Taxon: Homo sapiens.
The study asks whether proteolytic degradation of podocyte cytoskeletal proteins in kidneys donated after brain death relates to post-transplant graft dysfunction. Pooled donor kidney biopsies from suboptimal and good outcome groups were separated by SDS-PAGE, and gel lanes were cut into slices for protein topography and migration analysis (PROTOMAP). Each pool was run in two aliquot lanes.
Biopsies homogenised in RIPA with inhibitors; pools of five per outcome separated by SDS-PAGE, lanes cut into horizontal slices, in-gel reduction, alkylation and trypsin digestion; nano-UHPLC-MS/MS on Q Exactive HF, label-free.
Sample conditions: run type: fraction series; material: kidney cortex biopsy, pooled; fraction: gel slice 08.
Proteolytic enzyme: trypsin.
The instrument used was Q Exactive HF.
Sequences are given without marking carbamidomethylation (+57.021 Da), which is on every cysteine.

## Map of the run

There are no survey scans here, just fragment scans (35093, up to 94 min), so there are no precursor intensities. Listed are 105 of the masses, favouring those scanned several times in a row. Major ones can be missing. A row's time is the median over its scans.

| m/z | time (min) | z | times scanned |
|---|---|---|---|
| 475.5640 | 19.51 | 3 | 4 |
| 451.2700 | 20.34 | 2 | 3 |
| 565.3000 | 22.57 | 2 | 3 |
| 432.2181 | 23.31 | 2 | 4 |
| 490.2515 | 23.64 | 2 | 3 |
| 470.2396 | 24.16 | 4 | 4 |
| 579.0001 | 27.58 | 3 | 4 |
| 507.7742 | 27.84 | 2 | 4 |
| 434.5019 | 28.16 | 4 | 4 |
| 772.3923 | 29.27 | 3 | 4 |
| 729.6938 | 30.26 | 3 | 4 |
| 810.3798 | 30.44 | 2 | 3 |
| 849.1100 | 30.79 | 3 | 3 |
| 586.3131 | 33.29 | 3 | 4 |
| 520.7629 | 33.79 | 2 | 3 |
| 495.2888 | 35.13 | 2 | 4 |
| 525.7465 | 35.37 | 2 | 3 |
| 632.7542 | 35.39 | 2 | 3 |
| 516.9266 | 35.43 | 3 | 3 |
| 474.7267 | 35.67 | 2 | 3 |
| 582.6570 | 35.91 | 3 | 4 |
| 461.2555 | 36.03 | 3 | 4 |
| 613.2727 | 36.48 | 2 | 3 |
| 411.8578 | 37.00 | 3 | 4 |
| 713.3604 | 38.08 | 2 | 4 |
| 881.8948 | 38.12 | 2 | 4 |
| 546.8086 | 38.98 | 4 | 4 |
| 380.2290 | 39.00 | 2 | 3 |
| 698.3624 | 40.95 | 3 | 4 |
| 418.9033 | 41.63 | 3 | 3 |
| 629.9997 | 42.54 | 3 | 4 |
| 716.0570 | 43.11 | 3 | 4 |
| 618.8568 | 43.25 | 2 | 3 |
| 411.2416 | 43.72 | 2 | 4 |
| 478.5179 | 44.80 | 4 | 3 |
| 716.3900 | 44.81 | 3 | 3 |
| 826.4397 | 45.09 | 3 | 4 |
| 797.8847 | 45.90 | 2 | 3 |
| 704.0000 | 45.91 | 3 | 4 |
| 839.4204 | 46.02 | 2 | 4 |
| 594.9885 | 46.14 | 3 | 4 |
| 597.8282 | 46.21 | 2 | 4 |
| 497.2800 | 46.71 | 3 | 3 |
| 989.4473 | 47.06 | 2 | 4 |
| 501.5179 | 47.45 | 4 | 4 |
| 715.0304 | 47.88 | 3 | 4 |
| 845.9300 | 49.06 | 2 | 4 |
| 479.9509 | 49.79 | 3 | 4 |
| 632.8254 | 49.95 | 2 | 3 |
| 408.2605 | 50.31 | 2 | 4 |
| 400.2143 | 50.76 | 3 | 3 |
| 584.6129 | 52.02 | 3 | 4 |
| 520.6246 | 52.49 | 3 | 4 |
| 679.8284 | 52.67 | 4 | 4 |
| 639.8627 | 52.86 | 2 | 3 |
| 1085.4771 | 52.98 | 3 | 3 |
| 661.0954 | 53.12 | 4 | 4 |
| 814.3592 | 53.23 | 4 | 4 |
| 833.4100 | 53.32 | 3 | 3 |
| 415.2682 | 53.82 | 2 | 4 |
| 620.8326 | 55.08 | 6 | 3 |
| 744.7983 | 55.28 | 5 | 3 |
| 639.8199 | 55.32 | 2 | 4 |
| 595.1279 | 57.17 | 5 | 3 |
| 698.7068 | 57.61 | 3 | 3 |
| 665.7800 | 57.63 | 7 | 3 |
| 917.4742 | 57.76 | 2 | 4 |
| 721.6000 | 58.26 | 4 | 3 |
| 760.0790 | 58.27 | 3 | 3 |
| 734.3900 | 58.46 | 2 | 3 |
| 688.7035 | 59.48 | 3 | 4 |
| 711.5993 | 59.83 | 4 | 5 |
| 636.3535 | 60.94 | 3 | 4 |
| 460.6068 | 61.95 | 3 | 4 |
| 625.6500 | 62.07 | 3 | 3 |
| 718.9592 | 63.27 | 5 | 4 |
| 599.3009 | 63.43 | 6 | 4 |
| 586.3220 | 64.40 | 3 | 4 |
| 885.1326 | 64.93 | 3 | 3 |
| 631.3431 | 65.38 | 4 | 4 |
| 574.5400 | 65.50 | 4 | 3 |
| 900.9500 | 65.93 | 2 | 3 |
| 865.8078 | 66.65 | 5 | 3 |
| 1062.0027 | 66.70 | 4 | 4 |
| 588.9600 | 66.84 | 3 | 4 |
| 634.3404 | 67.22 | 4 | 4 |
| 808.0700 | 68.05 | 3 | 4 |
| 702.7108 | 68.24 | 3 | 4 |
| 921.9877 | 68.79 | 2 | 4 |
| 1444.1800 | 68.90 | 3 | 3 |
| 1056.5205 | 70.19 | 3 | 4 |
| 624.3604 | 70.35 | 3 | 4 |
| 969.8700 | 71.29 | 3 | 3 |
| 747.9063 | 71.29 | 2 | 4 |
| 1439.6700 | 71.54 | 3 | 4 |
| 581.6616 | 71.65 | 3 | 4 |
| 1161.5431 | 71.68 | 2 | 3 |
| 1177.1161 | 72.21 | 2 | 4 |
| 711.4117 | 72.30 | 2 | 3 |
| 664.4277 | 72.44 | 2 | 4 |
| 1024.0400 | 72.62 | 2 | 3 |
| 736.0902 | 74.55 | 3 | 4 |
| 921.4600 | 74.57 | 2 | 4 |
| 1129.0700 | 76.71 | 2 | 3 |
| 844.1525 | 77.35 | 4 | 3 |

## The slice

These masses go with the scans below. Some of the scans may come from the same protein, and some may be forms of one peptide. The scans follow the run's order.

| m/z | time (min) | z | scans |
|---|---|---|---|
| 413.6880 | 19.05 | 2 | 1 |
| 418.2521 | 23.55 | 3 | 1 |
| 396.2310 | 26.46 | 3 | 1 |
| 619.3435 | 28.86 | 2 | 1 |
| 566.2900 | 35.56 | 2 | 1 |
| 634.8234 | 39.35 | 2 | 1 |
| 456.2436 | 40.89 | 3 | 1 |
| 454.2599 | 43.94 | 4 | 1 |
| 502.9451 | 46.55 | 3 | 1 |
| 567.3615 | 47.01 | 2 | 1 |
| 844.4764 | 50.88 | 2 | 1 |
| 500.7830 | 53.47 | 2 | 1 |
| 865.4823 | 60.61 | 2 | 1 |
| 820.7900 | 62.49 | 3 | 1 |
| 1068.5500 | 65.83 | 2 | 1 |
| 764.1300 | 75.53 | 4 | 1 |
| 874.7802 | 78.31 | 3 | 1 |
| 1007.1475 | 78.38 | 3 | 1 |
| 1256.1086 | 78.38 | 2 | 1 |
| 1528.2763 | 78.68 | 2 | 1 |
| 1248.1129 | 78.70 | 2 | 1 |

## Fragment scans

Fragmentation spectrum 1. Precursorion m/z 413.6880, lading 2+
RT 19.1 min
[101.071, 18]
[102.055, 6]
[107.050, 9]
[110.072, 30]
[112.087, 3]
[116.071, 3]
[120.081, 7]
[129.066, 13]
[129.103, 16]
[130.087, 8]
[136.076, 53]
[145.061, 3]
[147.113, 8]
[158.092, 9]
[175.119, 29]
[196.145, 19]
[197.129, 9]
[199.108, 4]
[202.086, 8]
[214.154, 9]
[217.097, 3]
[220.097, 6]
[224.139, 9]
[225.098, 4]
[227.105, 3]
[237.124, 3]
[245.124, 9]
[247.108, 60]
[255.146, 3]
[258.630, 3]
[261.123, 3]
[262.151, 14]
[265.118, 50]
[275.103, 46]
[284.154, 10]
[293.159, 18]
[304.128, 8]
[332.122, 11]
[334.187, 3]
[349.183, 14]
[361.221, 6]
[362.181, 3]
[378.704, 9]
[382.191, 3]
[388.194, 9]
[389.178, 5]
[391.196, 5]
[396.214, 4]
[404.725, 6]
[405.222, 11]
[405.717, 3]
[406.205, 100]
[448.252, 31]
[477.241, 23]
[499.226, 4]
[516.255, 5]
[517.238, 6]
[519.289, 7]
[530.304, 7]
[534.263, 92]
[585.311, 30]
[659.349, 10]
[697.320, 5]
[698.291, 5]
Sequence: EYGAGSSR
Confidence in the match: 99%
Source protein: Cytoplasmic aconitate hydratase (ACO1, P21399)
Peak assignments: 101.071 -> int(GA-CO) | 102.055 -> a1 | 112.087 -> imm. R-NH3 | 129.066 -> int(GA) | 136.076 -> imm. Y | 145.061 -> int(GS) | 158.092 -> y1-NH3 | 175.119 -> y1 | 245.124 -> y2-NH3 | 258.630 -> y6-H2O++ | 262.151 -> y2 | 265.118 -> a2 | 275.103 -> b2-H2O | 332.122 -> b3-H2O | 349.183 -> y3 | 388.194 -> y4-H2O | 389.178 -> y4-NH3 | 406.205 -> y4 | 477.241 -> y5 | 516.255 -> y6-H2O | 517.238 -> y6-NH3 | 534.263 -> y6

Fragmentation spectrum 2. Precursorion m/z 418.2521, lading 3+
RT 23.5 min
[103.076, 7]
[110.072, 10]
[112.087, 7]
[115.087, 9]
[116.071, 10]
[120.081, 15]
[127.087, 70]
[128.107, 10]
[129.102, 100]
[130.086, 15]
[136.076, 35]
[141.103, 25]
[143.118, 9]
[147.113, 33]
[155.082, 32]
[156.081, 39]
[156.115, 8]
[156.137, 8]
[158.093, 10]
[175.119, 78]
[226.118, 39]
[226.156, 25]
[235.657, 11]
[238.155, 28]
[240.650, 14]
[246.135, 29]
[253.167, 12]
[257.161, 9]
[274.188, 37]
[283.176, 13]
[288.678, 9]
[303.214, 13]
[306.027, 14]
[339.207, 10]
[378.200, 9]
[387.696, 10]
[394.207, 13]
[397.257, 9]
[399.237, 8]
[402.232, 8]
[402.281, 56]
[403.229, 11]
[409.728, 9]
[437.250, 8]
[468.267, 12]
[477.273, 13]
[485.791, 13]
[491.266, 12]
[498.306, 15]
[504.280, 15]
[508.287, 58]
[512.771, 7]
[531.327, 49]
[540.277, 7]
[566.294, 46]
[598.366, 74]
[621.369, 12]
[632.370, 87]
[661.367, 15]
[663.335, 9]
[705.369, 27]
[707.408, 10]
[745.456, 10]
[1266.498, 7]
Sequence: GPKPQLTEVRK
Confidence in the match: 99%
Source protein: Tetratricopeptide repeat protein 7B (TTC7B, Q86TV6)
Peak assignments: 112.087 -> imm. R-NH3 | 127.087 -> a2 | 129.102 -> y1-H2O | 130.086 -> y1-NH3 | 147.113 -> y1 | 155.082 -> b2 | 226.118 -> int(PQ) | 226.156 -> int(PK) | 246.135 -> b5-NH3++ | 257.161 -> y4-H2O++ | 283.176 -> b3 | 303.214 -> y2 | 402.281 -> y3 | 477.273 -> y8-NH3++ | 485.791 -> y8++ | 491.266 -> b5-NH3 | 508.287 -> b5 | 531.327 -> y4 | 598.366 -> y10++ | 621.369 -> b6 | 632.370 -> y5 | 745.456 -> y6

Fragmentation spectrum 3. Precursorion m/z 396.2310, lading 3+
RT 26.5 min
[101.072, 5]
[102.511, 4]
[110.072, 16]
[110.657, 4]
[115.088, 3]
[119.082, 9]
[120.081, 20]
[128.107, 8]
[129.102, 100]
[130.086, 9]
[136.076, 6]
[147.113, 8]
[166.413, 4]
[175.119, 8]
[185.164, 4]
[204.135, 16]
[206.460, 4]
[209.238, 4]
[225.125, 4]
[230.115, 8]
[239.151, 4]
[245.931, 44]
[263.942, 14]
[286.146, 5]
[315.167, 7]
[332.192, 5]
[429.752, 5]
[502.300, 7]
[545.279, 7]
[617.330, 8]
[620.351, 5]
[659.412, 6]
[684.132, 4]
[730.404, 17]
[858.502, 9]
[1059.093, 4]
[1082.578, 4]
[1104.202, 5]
Sequence: VTQKLDGLQGK
Confidence in the match: 99%
Source protein: Trafficking protein particle complex subunit 12 (TRAPPC12, Q8WVT3)
Peak assignments: 101.072 -> imm. Q | 129.102 -> y1-H2O | 130.086 -> y1-NH3 | 147.113 -> y1 | 204.135 -> y2 | 315.167 -> y3-NH3 | 332.192 -> y3 | 429.752 -> y8++ | 502.300 -> y5 | 617.330 -> y6 | 730.404 -> y7 | 858.502 -> y8

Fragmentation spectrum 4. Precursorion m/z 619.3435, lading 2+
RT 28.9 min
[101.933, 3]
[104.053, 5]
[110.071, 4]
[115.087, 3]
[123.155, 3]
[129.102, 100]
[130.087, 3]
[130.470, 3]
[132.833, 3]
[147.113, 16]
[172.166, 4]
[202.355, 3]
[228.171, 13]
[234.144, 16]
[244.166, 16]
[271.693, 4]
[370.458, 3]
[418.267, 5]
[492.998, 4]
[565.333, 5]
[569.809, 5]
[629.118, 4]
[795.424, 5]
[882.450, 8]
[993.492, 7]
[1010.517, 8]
Sequence: VKQSTEFAISK
Confidence in the match: 99%
Source protein: Myotubularin-related protein 10 (MTMR10, Q9NXD2)
Peak assignments: 129.102 -> y1-H2O | 130.087 -> y1-NH3 | 147.113 -> y1 | 228.171 -> b2 | 234.144 -> y2 | 418.267 -> y4 | 565.333 -> y5 | 569.809 -> y10++ | 795.424 -> y7 | 882.450 -> y8 | 993.492 -> y9-NH3 | 1010.517 -> y9

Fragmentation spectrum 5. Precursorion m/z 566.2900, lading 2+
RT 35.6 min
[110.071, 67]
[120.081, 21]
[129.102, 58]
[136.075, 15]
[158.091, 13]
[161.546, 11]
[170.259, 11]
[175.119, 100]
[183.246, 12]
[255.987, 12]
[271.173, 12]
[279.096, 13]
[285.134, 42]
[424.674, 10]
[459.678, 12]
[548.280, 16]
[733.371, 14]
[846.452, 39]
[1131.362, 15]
Sequence: no reliable match

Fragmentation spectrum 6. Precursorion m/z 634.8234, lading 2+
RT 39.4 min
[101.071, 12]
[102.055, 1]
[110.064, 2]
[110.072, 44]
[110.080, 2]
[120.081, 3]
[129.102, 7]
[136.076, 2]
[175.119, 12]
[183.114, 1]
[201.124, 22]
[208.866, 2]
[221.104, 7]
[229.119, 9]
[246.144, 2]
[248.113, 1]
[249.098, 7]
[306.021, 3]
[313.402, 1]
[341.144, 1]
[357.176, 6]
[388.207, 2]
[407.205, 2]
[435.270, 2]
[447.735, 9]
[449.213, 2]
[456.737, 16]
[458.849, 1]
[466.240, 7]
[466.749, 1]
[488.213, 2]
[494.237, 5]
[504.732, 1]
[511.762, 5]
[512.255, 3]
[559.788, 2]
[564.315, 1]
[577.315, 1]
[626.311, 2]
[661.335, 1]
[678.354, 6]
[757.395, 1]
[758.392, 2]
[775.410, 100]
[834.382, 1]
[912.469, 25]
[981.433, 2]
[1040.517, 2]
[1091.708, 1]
Sequence: DLQHPNEFIR
Confidence in the match: 99%
Source protein: Coatomer subunit beta (COPB1, P53618)
Peak assignments: 101.071 -> imm. Q | 102.055 -> imm. E | 110.072 -> imm. H | 120.081 -> imm. F | 175.119 -> y1 | 201.124 -> a2 | 229.119 -> b2 | 341.144 -> int(PNE) | 357.176 -> b3 | 388.207 -> y6++ | 435.270 -> y3 | 447.735 -> y7-H2O++ | 456.737 -> y7++ | 466.240 -> a4 | 488.213 -> int(PNEF) | 494.237 -> b4 | 511.762 -> y8-H2O++ | 512.255 -> y8-NH3++ | 564.315 -> y4 | 577.315 -> y9++ | 626.311 -> p-NH3++ | 661.335 -> y5-NH3 | 678.354 -> y5 | 757.395 -> y6-H2O | 758.392 -> y6-NH3 | 775.410 -> y6 | 834.382 -> b7 | 912.469 -> y7 | 981.433 -> b8 | 1040.517 -> y8

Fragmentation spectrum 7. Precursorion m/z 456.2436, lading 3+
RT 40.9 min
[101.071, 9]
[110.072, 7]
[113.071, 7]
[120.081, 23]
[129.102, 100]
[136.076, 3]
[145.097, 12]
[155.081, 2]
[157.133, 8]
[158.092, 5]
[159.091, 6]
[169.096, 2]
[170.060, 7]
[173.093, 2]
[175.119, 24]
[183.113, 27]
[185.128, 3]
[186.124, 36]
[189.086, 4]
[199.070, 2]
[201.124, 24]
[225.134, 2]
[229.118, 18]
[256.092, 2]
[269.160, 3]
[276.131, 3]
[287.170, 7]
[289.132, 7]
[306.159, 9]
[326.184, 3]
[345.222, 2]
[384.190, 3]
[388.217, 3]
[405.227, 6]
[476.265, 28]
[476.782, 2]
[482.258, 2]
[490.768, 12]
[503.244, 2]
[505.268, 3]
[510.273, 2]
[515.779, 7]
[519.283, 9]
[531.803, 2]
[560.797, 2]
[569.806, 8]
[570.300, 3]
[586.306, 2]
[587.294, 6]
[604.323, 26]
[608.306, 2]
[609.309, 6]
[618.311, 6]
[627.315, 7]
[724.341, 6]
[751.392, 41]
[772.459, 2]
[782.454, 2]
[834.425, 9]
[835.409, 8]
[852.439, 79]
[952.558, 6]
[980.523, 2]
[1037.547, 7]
Sequence: LDTGKTFQAVMR
Confidence in the match: 99%
Source protein: Cytoplasmic aconitate hydratase (ACO1, P21399)
Peak assignments: 101.071 -> imm. Q | 120.081 -> imm. F | 158.092 -> y1-NH3 | 175.119 -> y1 | 186.124 -> int(GK) | 201.124 -> a2 | 229.118 -> b2 | 269.160 -> int(TGK-H2O) | 287.170 -> int(TGK) | 289.132 -> y2-NH3 | 306.159 -> y2 | 388.217 -> int(TGKT) | 405.227 -> y3 | 476.265 -> y4 | 482.258 -> y8-NH3++ | 490.768 -> y8++ | 510.273 -> y9-H2O++ | 519.283 -> y9++ | 560.797 -> y10-H2O++ | 569.806 -> y10++ | 587.294 -> y5-NH3 | 604.323 -> y5 | 618.311 -> y11-H2O++ | 627.315 -> y11++ | 751.392 -> y6 | 834.425 -> y7-H2O | 835.409 -> y7-NH3 | 852.439 -> y7 | 980.523 -> y8 | 1037.547 -> y9

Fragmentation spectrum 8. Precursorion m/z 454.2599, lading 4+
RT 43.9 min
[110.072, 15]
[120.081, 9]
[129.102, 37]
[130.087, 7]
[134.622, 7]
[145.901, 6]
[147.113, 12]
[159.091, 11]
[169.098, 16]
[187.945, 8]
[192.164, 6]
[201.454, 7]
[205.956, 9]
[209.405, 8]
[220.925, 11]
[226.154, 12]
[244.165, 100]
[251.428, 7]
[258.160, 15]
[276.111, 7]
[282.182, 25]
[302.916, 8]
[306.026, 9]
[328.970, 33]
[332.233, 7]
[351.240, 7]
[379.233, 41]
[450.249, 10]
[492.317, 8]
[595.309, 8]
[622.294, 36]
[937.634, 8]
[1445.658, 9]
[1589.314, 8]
Sequence: PALPLDQLQITHKDPK
Confidence in the match: 90%
Source protein: Activating signal cointegrator 1 complex subunit 2 (ASCC2, Q9H1I8)
Peak assignments: 110.072 -> imm. H | 129.102 -> y1-H2O | 130.087 -> y1-NH3 | 147.113 -> y1 | 169.098 -> b2 | 226.154 -> y2-H2O | 244.165 -> y2 | 282.182 -> b3 | 351.240 -> a4 | 379.233 -> b4 | 492.317 -> b5

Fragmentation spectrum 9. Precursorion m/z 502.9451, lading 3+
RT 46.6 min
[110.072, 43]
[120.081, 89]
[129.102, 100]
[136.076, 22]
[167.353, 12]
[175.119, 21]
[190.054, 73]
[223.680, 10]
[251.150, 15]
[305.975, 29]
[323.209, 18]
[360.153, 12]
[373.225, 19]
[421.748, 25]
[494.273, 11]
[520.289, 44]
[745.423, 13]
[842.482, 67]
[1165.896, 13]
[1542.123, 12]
Sequence: (ac)-M(ox)FSLKPPKPTFR
Confidence in the match: 90%
Source protein: Myotubularin-related protein 10 (MTMR10, Q9NXD2)
Peak assignments: 120.081 -> imm. F | 175.119 -> y1 | 190.054 -> b1 | 323.209 -> int(KPP) | 373.225 -> y6++ | 421.748 -> y7++ | 494.273 -> b8++ | 520.289 -> y4 | 842.482 -> y7

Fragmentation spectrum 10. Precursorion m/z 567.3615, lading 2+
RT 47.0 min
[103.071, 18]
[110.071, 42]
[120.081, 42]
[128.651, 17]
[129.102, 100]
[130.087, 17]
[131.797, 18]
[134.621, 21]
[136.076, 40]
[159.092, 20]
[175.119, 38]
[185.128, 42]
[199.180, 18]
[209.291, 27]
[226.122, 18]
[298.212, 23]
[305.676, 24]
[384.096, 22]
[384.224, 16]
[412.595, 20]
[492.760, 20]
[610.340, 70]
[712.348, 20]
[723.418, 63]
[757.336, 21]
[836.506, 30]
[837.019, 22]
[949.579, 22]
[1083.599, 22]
Sequence: LALILHQLGR
Confidence in the match: 99%
Source protein: Tetratricopeptide repeat protein 7B (TTC7B, Q86TV6)
Peak assignments: 110.071 -> imm. H | 175.119 -> y1 | 185.128 -> b2 | 298.212 -> b3 | 305.676 -> y5++ | 610.340 -> y5 | 723.418 -> y6 | 836.506 -> y7

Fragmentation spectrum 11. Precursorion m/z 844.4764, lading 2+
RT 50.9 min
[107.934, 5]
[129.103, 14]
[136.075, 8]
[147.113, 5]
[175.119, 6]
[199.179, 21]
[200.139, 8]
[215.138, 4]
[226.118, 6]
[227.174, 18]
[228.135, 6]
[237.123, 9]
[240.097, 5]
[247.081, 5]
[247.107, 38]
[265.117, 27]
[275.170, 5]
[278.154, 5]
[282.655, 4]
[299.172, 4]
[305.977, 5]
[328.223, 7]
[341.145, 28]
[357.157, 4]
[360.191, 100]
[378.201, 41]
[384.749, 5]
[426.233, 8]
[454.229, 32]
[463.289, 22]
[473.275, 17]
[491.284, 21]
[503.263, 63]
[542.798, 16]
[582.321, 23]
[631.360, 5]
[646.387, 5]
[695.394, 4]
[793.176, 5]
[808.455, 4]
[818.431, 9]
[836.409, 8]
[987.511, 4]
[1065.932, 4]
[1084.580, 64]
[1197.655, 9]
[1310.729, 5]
Sequence: YTIIIPENLKPQMK
Confidence in the match: 99%
Source protein: Cytoplasmic aconitate hydratase (ACO1, P21399)
Peak assignments: 129.103 -> y1-H2O | 136.075 -> imm. Y | 147.113 -> y1 | 199.179 -> int(II-CO) | 200.139 -> int(NL-CO) | 215.138 -> int(TI) | 226.118 -> int(PQ) | 227.174 -> int(II) | 228.135 -> int(NL) | 237.123 -> a2 | 247.107 -> b2-H2O | 265.117 -> b2 | 278.154 -> y2 | 328.223 -> int(TII) | 341.145 -> int(PEN) | 357.157 -> int(PQM) | 360.191 -> b3-H2O | 378.201 -> b3 | 454.229 -> int(IPEN) | 463.289 -> a4 | 473.275 -> b4-H2O | 491.284 -> b4 | 503.263 -> y4 | 542.798 -> y9++ | 582.321 -> int(PENLK) | 631.360 -> y5 | 987.511 -> y8 | 1084.580 -> y9 | 1197.655 -> y10 | 1310.729 -> y11

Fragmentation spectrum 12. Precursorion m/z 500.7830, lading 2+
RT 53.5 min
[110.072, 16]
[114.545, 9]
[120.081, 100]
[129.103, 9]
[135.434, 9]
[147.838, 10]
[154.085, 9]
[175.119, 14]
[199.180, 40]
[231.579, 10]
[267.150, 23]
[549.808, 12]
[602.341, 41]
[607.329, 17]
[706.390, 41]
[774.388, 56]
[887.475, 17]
Sequence: LLGDLWQR
Confidence in the match: 90%
Source protein: Activating signal cointegrator 1 complex subunit 2 (ASCC2, Q9H1I8)
Peak assignments: 175.119 -> y1 | 199.180 -> a2 | 602.341 -> y4 | 774.388 -> y6 | 887.475 -> y7

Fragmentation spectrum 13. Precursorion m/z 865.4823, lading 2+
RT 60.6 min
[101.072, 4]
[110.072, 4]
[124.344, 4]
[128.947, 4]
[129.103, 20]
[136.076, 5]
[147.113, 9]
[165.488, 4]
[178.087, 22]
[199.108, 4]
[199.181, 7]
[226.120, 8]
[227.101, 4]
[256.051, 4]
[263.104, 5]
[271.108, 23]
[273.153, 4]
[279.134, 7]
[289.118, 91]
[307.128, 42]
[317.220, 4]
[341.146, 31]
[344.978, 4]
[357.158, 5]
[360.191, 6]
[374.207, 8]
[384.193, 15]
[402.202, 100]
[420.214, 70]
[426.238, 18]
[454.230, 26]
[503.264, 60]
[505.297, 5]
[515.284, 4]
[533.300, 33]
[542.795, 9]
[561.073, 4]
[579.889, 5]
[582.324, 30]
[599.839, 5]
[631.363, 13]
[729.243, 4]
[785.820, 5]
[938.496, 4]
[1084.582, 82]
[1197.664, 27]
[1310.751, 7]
Relative to scan 11, the neutral mass is about 42.01 Da heavier. The peaks in common include that scan's y1, y4, y5, y9, y9++, y10 and y11. Moved by the same mass: scan 11's b2 to 307.128, b3 to 420.214, b4 to 533.300.
Sequence: (ac)-YTIIIPENLKPQMK
Confidence in the match: 85%
Source protein: Cytoplasmic aconitate hydratase (ACO1, P21399)
Peak assignments: 101.072 -> imm. Q | 129.103 -> y1-H2O | 136.076 -> imm. Y | 147.113 -> y1 | 178.087 -> a1 | 199.108 -> int(PE-CO) | 226.120 -> int(PQ) | 227.101 -> int(PE) | 279.134 -> a2 | 289.118 -> b2-H2O | 307.128 -> b2 | 341.146 -> int(PEN) | 357.158 -> int(PQM) | 402.202 -> b3-H2O | 420.214 -> b3 | 454.230 -> int(IPEN) | 503.264 -> y4 | 515.284 -> b4-H2O | 533.300 -> b4 | 542.795 -> y9++ | 582.324 -> int(PENLK) | 631.363 -> y5 | 1084.582 -> y9 | 1197.664 -> y10 | 1310.751 -> y11

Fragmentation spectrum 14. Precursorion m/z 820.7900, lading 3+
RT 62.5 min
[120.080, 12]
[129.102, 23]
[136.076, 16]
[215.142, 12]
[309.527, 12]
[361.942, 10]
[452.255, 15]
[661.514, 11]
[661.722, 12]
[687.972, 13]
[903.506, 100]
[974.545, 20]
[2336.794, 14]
Sequence: KKQNSFVAEAMLLM(ox)ATILHLGK via the M+1 peak
Confidence in the match: 20%
Other contenders: KKQNSFVAEAM(ox)LLMATILHLGK via the M+1 peak, probability 20%; VKLM(ox)QADLGGTEILAPLQNIYR via the M+1 peak, probability 15%
Source protein: Coatomer subunit beta (COPB1, P53618), if the peptide is right
Peak assignments for the first candidate: 120.080 -> imm. F | 129.102 -> b2++ | 452.255 -> b8++ | 903.506 -> b8

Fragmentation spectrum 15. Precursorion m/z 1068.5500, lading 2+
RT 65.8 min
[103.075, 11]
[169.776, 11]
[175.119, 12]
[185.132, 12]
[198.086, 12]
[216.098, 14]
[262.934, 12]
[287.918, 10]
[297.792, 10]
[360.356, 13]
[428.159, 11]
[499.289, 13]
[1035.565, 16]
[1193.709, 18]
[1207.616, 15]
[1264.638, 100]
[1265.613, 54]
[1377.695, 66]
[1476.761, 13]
Sequence: not identified

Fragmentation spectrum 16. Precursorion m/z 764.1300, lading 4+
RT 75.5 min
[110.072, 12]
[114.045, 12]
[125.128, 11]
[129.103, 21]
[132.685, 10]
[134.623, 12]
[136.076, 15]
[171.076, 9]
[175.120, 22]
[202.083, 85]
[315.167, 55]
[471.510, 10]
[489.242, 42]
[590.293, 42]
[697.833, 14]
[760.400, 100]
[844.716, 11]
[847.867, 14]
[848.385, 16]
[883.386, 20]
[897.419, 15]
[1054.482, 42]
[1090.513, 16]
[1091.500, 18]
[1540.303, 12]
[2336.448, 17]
Sequence: unidentified

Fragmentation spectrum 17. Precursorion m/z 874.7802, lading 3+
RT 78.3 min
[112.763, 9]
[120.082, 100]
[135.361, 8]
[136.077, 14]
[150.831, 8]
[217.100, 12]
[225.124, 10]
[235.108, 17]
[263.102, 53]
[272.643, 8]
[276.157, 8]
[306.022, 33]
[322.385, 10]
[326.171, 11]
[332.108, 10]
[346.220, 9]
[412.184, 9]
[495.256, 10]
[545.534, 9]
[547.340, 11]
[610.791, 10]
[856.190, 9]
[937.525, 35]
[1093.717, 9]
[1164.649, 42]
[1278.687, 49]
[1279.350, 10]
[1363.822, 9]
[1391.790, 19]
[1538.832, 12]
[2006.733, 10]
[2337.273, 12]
Sequence: FDTDVELTYFLNGGILNYMIRK
Confidence in the match: 90%
Source protein: Cytoplasmic aconitate hydratase (ACO1, P21399)
Peak assignments: 120.082 -> imm. F | 136.077 -> imm. Y | 235.108 -> a2 | 263.102 -> b2 | 332.108 -> int(DTD) | 412.184 -> int(TYF) | 547.340 -> y4 | 937.525 -> y7 | 1164.649 -> y10 | 1278.687 -> y11 | 1391.790 -> y12 | 1538.832 -> y13

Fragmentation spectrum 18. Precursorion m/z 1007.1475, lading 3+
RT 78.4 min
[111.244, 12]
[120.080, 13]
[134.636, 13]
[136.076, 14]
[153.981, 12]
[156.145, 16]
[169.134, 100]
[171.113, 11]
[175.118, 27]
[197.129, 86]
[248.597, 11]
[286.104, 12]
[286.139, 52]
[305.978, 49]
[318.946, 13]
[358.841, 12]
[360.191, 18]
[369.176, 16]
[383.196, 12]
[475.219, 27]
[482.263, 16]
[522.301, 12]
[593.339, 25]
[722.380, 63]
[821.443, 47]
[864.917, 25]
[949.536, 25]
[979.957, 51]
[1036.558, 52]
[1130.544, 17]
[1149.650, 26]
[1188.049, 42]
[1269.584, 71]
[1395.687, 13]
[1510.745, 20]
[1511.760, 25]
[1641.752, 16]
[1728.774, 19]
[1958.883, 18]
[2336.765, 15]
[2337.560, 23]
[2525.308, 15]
Sequence: LGDPVYDSTITESMDDMLSKVEAAYLR
Confidence in the match: 99%
Source protein: Glutathione hydrolase 7 (GGT7, Q9UJ14)
Peak assignments: 136.076 -> imm. Y | 169.134 -> int(PV-CO) | 171.113 -> b2 | 175.118 -> y1 | 197.129 -> int(PV) | 286.139 -> b3 | 360.191 -> int(PVY) | 369.176 -> int(GDPV) | 383.196 -> b4 | 475.219 -> int(DPVY) | 482.263 -> b5 | 522.301 -> y4 | 593.339 -> y5 | 722.380 -> y6 | 821.443 -> y7 | 864.917 -> y15++ | 949.536 -> y8 | 979.957 -> y17++ | 1036.558 -> y9 | 1130.544 -> y20++ | 1149.650 -> y10 | 1188.049 -> y21++ | 1269.584 -> y22++ | 1510.745 -> y13 | 1511.760 -> y13 isotope | 1958.883 -> y17

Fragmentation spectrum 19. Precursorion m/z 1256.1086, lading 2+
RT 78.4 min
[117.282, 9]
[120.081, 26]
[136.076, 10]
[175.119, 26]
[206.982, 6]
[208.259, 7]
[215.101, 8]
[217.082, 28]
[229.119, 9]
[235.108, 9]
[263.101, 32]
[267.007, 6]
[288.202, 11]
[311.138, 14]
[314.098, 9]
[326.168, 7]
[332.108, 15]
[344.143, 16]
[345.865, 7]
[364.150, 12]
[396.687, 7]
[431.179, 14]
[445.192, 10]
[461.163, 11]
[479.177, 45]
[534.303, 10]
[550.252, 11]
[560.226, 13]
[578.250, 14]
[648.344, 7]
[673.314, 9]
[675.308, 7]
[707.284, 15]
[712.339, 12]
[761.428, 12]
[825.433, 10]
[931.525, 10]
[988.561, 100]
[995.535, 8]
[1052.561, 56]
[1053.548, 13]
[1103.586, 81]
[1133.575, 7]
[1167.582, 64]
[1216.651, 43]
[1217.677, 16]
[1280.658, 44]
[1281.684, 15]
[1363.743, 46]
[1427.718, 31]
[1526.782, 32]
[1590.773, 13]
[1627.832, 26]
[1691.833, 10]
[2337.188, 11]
Relative to scan 17, this peptide measures about 111.12 Da lighter. Shared peaks include scan 17's b2. Moved by the same mass: scan 17's y11 to 1167.582 (y10 here), y12 to 1280.658 (y11 here), y13 to 1427.718 (y12 here).
Sequence: FDTDVELTYFLN(deam)GGILNYM(ox)IR
Confidence in the match: 98%
Source protein: Cytoplasmic aconitate hydratase (ACO1, P21399)
Peak assignments: 120.081 -> imm. F | 136.076 -> imm. Y | 175.119 -> y1 | 215.101 -> int(DV) | 217.082 -> int(DT) | 229.119 -> int(VE) | 235.108 -> a2 | 263.101 -> b2 | 288.202 -> y2 | 311.138 -> int(YF) | 314.098 -> int(DTD-H2O) | 332.108 -> int(DTD) | 344.143 -> int(DVE) | 364.150 -> b3 | 431.179 -> int(DTDV) | 445.192 -> int(TDVE) | 461.163 -> b4-H2O | 479.177 -> b4 | 534.303 -> y4-CH4SO | 550.252 -> a5 | 560.226 -> b5-H2O | 578.250 -> b5 | 648.344 -> y5-CH4SO | 707.284 -> b6 | 712.339 -> y5 | 761.428 -> y6-CH4SO | 825.433 -> y6 | 988.561 -> y9-CH4SO | 995.535 -> y8 | 1052.561 -> y9 | 1103.586 -> y10-CH4SO | 1167.582 -> y10 | 1280.658 -> y11 | 1427.718 -> y12 | 1590.773 -> y13 | 1691.833 -> y14

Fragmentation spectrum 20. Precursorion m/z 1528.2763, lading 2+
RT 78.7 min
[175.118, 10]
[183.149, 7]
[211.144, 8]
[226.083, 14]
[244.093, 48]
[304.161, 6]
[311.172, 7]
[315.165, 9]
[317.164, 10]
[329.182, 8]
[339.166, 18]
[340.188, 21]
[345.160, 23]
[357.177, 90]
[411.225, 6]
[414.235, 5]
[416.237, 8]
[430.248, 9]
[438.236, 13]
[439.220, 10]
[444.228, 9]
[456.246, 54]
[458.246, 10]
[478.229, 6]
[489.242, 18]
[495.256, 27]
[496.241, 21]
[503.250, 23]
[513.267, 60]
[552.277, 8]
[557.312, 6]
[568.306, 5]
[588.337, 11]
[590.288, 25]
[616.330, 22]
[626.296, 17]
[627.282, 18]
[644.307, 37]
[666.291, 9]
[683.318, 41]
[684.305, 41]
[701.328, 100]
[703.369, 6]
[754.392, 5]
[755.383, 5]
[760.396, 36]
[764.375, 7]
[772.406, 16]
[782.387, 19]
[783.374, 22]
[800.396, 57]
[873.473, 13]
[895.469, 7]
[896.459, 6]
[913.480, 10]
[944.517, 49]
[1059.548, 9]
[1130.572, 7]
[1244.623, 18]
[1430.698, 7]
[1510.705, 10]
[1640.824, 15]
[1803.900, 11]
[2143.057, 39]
Sequence: (ac)-SNLVGMGVIPLEYLPGENADALGLTGQER
Confidence in the match: 90%
Source protein: Cytoplasmic aconitate hydratase (ACO1, P21399)
Peak assignments: 175.118 -> y1 | 183.149 -> int(IP-CO) | 211.144 -> int(IP) | 226.083 -> b2-H2O | 244.093 -> b2 | 304.161 -> y2 | 329.182 -> a3 | 339.166 -> b3-H2O | 340.188 -> int(PLE) | 345.160 -> int(VGMG) | 357.177 -> b3 | 438.236 -> b4-H2O | 439.220 -> b4-NH3 | 456.246 -> b4 | 489.242 -> y4 | 495.256 -> b5-H2O | 496.241 -> b5-NH3 | 503.250 -> int(PLEY) | 513.267 -> b5 | 590.288 -> y5 | 616.330 -> int(PLEYL) | 626.296 -> b6-H2O | 627.282 -> b6-NH3 | 644.307 -> b6 | 683.318 -> b7-H2O | 684.305 -> b7-NH3 | 701.328 -> b7 | 703.369 -> y6 | 760.396 -> y7 | 764.375 -> y15++ | 772.406 -> a8 | 782.387 -> b8-H2O | 783.374 -> b8-NH3 | 800.396 -> b8 | 873.473 -> y8 | 895.469 -> b9-H2O | 896.459 -> b9-NH3 | 913.480 -> b9 | 944.517 -> y9 | 1059.548 -> y10 | 1130.572 -> y11 | 1244.623 -> y12 | 1430.698 -> y14 | 1510.705 -> y15-NH3 | 1640.824 -> y16 | 1803.900 -> y17 | 2143.057 -> y20

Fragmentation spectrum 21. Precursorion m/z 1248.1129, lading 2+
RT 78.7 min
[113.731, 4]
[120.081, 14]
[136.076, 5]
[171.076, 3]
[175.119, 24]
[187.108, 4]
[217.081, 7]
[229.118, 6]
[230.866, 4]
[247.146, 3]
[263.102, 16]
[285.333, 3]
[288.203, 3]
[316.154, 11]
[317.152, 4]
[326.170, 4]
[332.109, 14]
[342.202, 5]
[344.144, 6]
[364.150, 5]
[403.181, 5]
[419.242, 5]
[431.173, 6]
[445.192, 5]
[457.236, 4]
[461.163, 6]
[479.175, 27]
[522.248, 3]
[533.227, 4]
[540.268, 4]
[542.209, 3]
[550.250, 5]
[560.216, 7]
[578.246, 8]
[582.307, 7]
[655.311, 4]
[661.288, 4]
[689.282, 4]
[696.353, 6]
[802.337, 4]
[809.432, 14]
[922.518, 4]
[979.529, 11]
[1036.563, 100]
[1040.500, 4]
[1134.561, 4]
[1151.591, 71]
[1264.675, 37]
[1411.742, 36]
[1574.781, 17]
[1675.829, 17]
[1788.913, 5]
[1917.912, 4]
Compared with scan 19, the neutral mass is about 15.99 Da lighter. Recurring here: scan 19's b2, b3, b4, b5, y1 and y2. Shifted by that mass: scan 19's y5 to 696.353, y6 to 809.432, y8 to 979.529, y9 to 1036.563, y10 to 1151.591.
Sequence: FDTDVELTYFLN(deam)GGILNYMIR
Confidence in the match: 99%
Source protein: Cytoplasmic aconitate hydratase (ACO1, P21399)
Peak assignments: 120.081 -> imm. F | 136.076 -> imm. Y | 175.119 -> y1 | 217.081 -> int(DT) | 229.118 -> int(VE) | 263.102 -> b2 | 288.203 -> y2 | 332.109 -> int(DTD) | 342.202 -> int(VEL) | 344.144 -> int(DVE) | 364.150 -> b3 | 419.242 -> y3 | 445.192 -> int(TDVE) | 461.163 -> b4-H2O | 479.175 -> b4 | 550.250 -> a5 | 578.246 -> b5 | 582.307 -> y4 | 689.282 -> b6-H2O | 696.353 -> y5 | 809.432 -> y6 | 922.518 -> y7 | 979.529 -> y8 | 1036.563 -> y9 | 1134.561 -> y10-NH3 | 1151.591 -> y10 | 1264.675 -> y11 | 1411.742 -> y12 | 1574.781 -> y13 | 1675.829 -> y14 | 1788.913 -> y15

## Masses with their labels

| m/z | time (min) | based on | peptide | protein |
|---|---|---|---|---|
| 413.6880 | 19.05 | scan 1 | EYGAGSSR | ACO1 |
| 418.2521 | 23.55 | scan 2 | GPKPQLTEVRK | TTC7B |
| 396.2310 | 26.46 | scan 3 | VTQKLDGLQGK | TRAPPC12 |
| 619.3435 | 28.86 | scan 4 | VKQSTEFAISK | MTMR10 |
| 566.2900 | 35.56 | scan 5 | unlabelled | - |
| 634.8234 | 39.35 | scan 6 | DLQHPNEFIR | COPB1 |
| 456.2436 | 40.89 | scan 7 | LDTGKTFQAVMR | ACO1 |
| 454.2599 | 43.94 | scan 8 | PALPLDQLQITHKDPK | ASCC2 |
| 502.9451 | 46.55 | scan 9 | (ac)-M(ox)FSLKPPKPTFR | MTMR10 |
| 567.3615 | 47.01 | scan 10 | LALILHQLGR | TTC7B |
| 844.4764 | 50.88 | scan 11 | YTIIIPENLKPQMK | ACO1 |
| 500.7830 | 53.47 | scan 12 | LLGDLWQR | ASCC2 |
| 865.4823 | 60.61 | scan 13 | (ac)-YTIIIPENLKPQMK | ACO1 |
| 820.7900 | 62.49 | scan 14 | KKQNSFVAEAMLLM(ox)ATILHLGK via the M+1 peak (only a guess) | COPB1, if the peptide is right |
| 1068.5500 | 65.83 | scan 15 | unlabelled | - |
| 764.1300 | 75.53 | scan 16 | unlabelled | - |
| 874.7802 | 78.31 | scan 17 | FDTDVELTYFLNGGILNYMIRK | ACO1 |
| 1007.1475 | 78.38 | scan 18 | LGDPVYDSTITESMDDMLSKVEAAYLR | GGT7 |
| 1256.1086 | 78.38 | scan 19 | FDTDVELTYFLN(deam)GGILNYM(ox)IR | ACO1 |
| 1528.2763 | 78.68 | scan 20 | (ac)-SNLVGMGVIPLEYLPGENADALGLTGQER | ACO1 |
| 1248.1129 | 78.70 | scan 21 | FDTDVELTYFLN(deam)GGILNYMIR | ACO1 |

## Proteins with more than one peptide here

- Scans 1, 7, 11, 13, 17, 19, 20 and 21: 6 peptides of Cytoplasmic aconitate hydratase (ACO1, P21399). These scans cover residues 773-780, 806-848 and 853-886 of its 889 residues.
- Scans 2 and 10: 2 peptides of Tetratricopeptide repeat protein 7B (TTC7B, Q86TV6). These scans cover residues 70-80 and 770-779 of its 843 residues.
- Scans 4 and 9: 2 peptides of Myotubularin-related protein 10 (MTMR10, Q9NXD2). These scans cover residues 1-12 and 512-522 of its 777 residues.
- Scans 8 and 12: 2 peptides of Activating signal cointegrator 1 complex subunit 2 (ASCC2, Q9H1I8). These scans cover residues 2-17 and 304-311 of its 757 residues.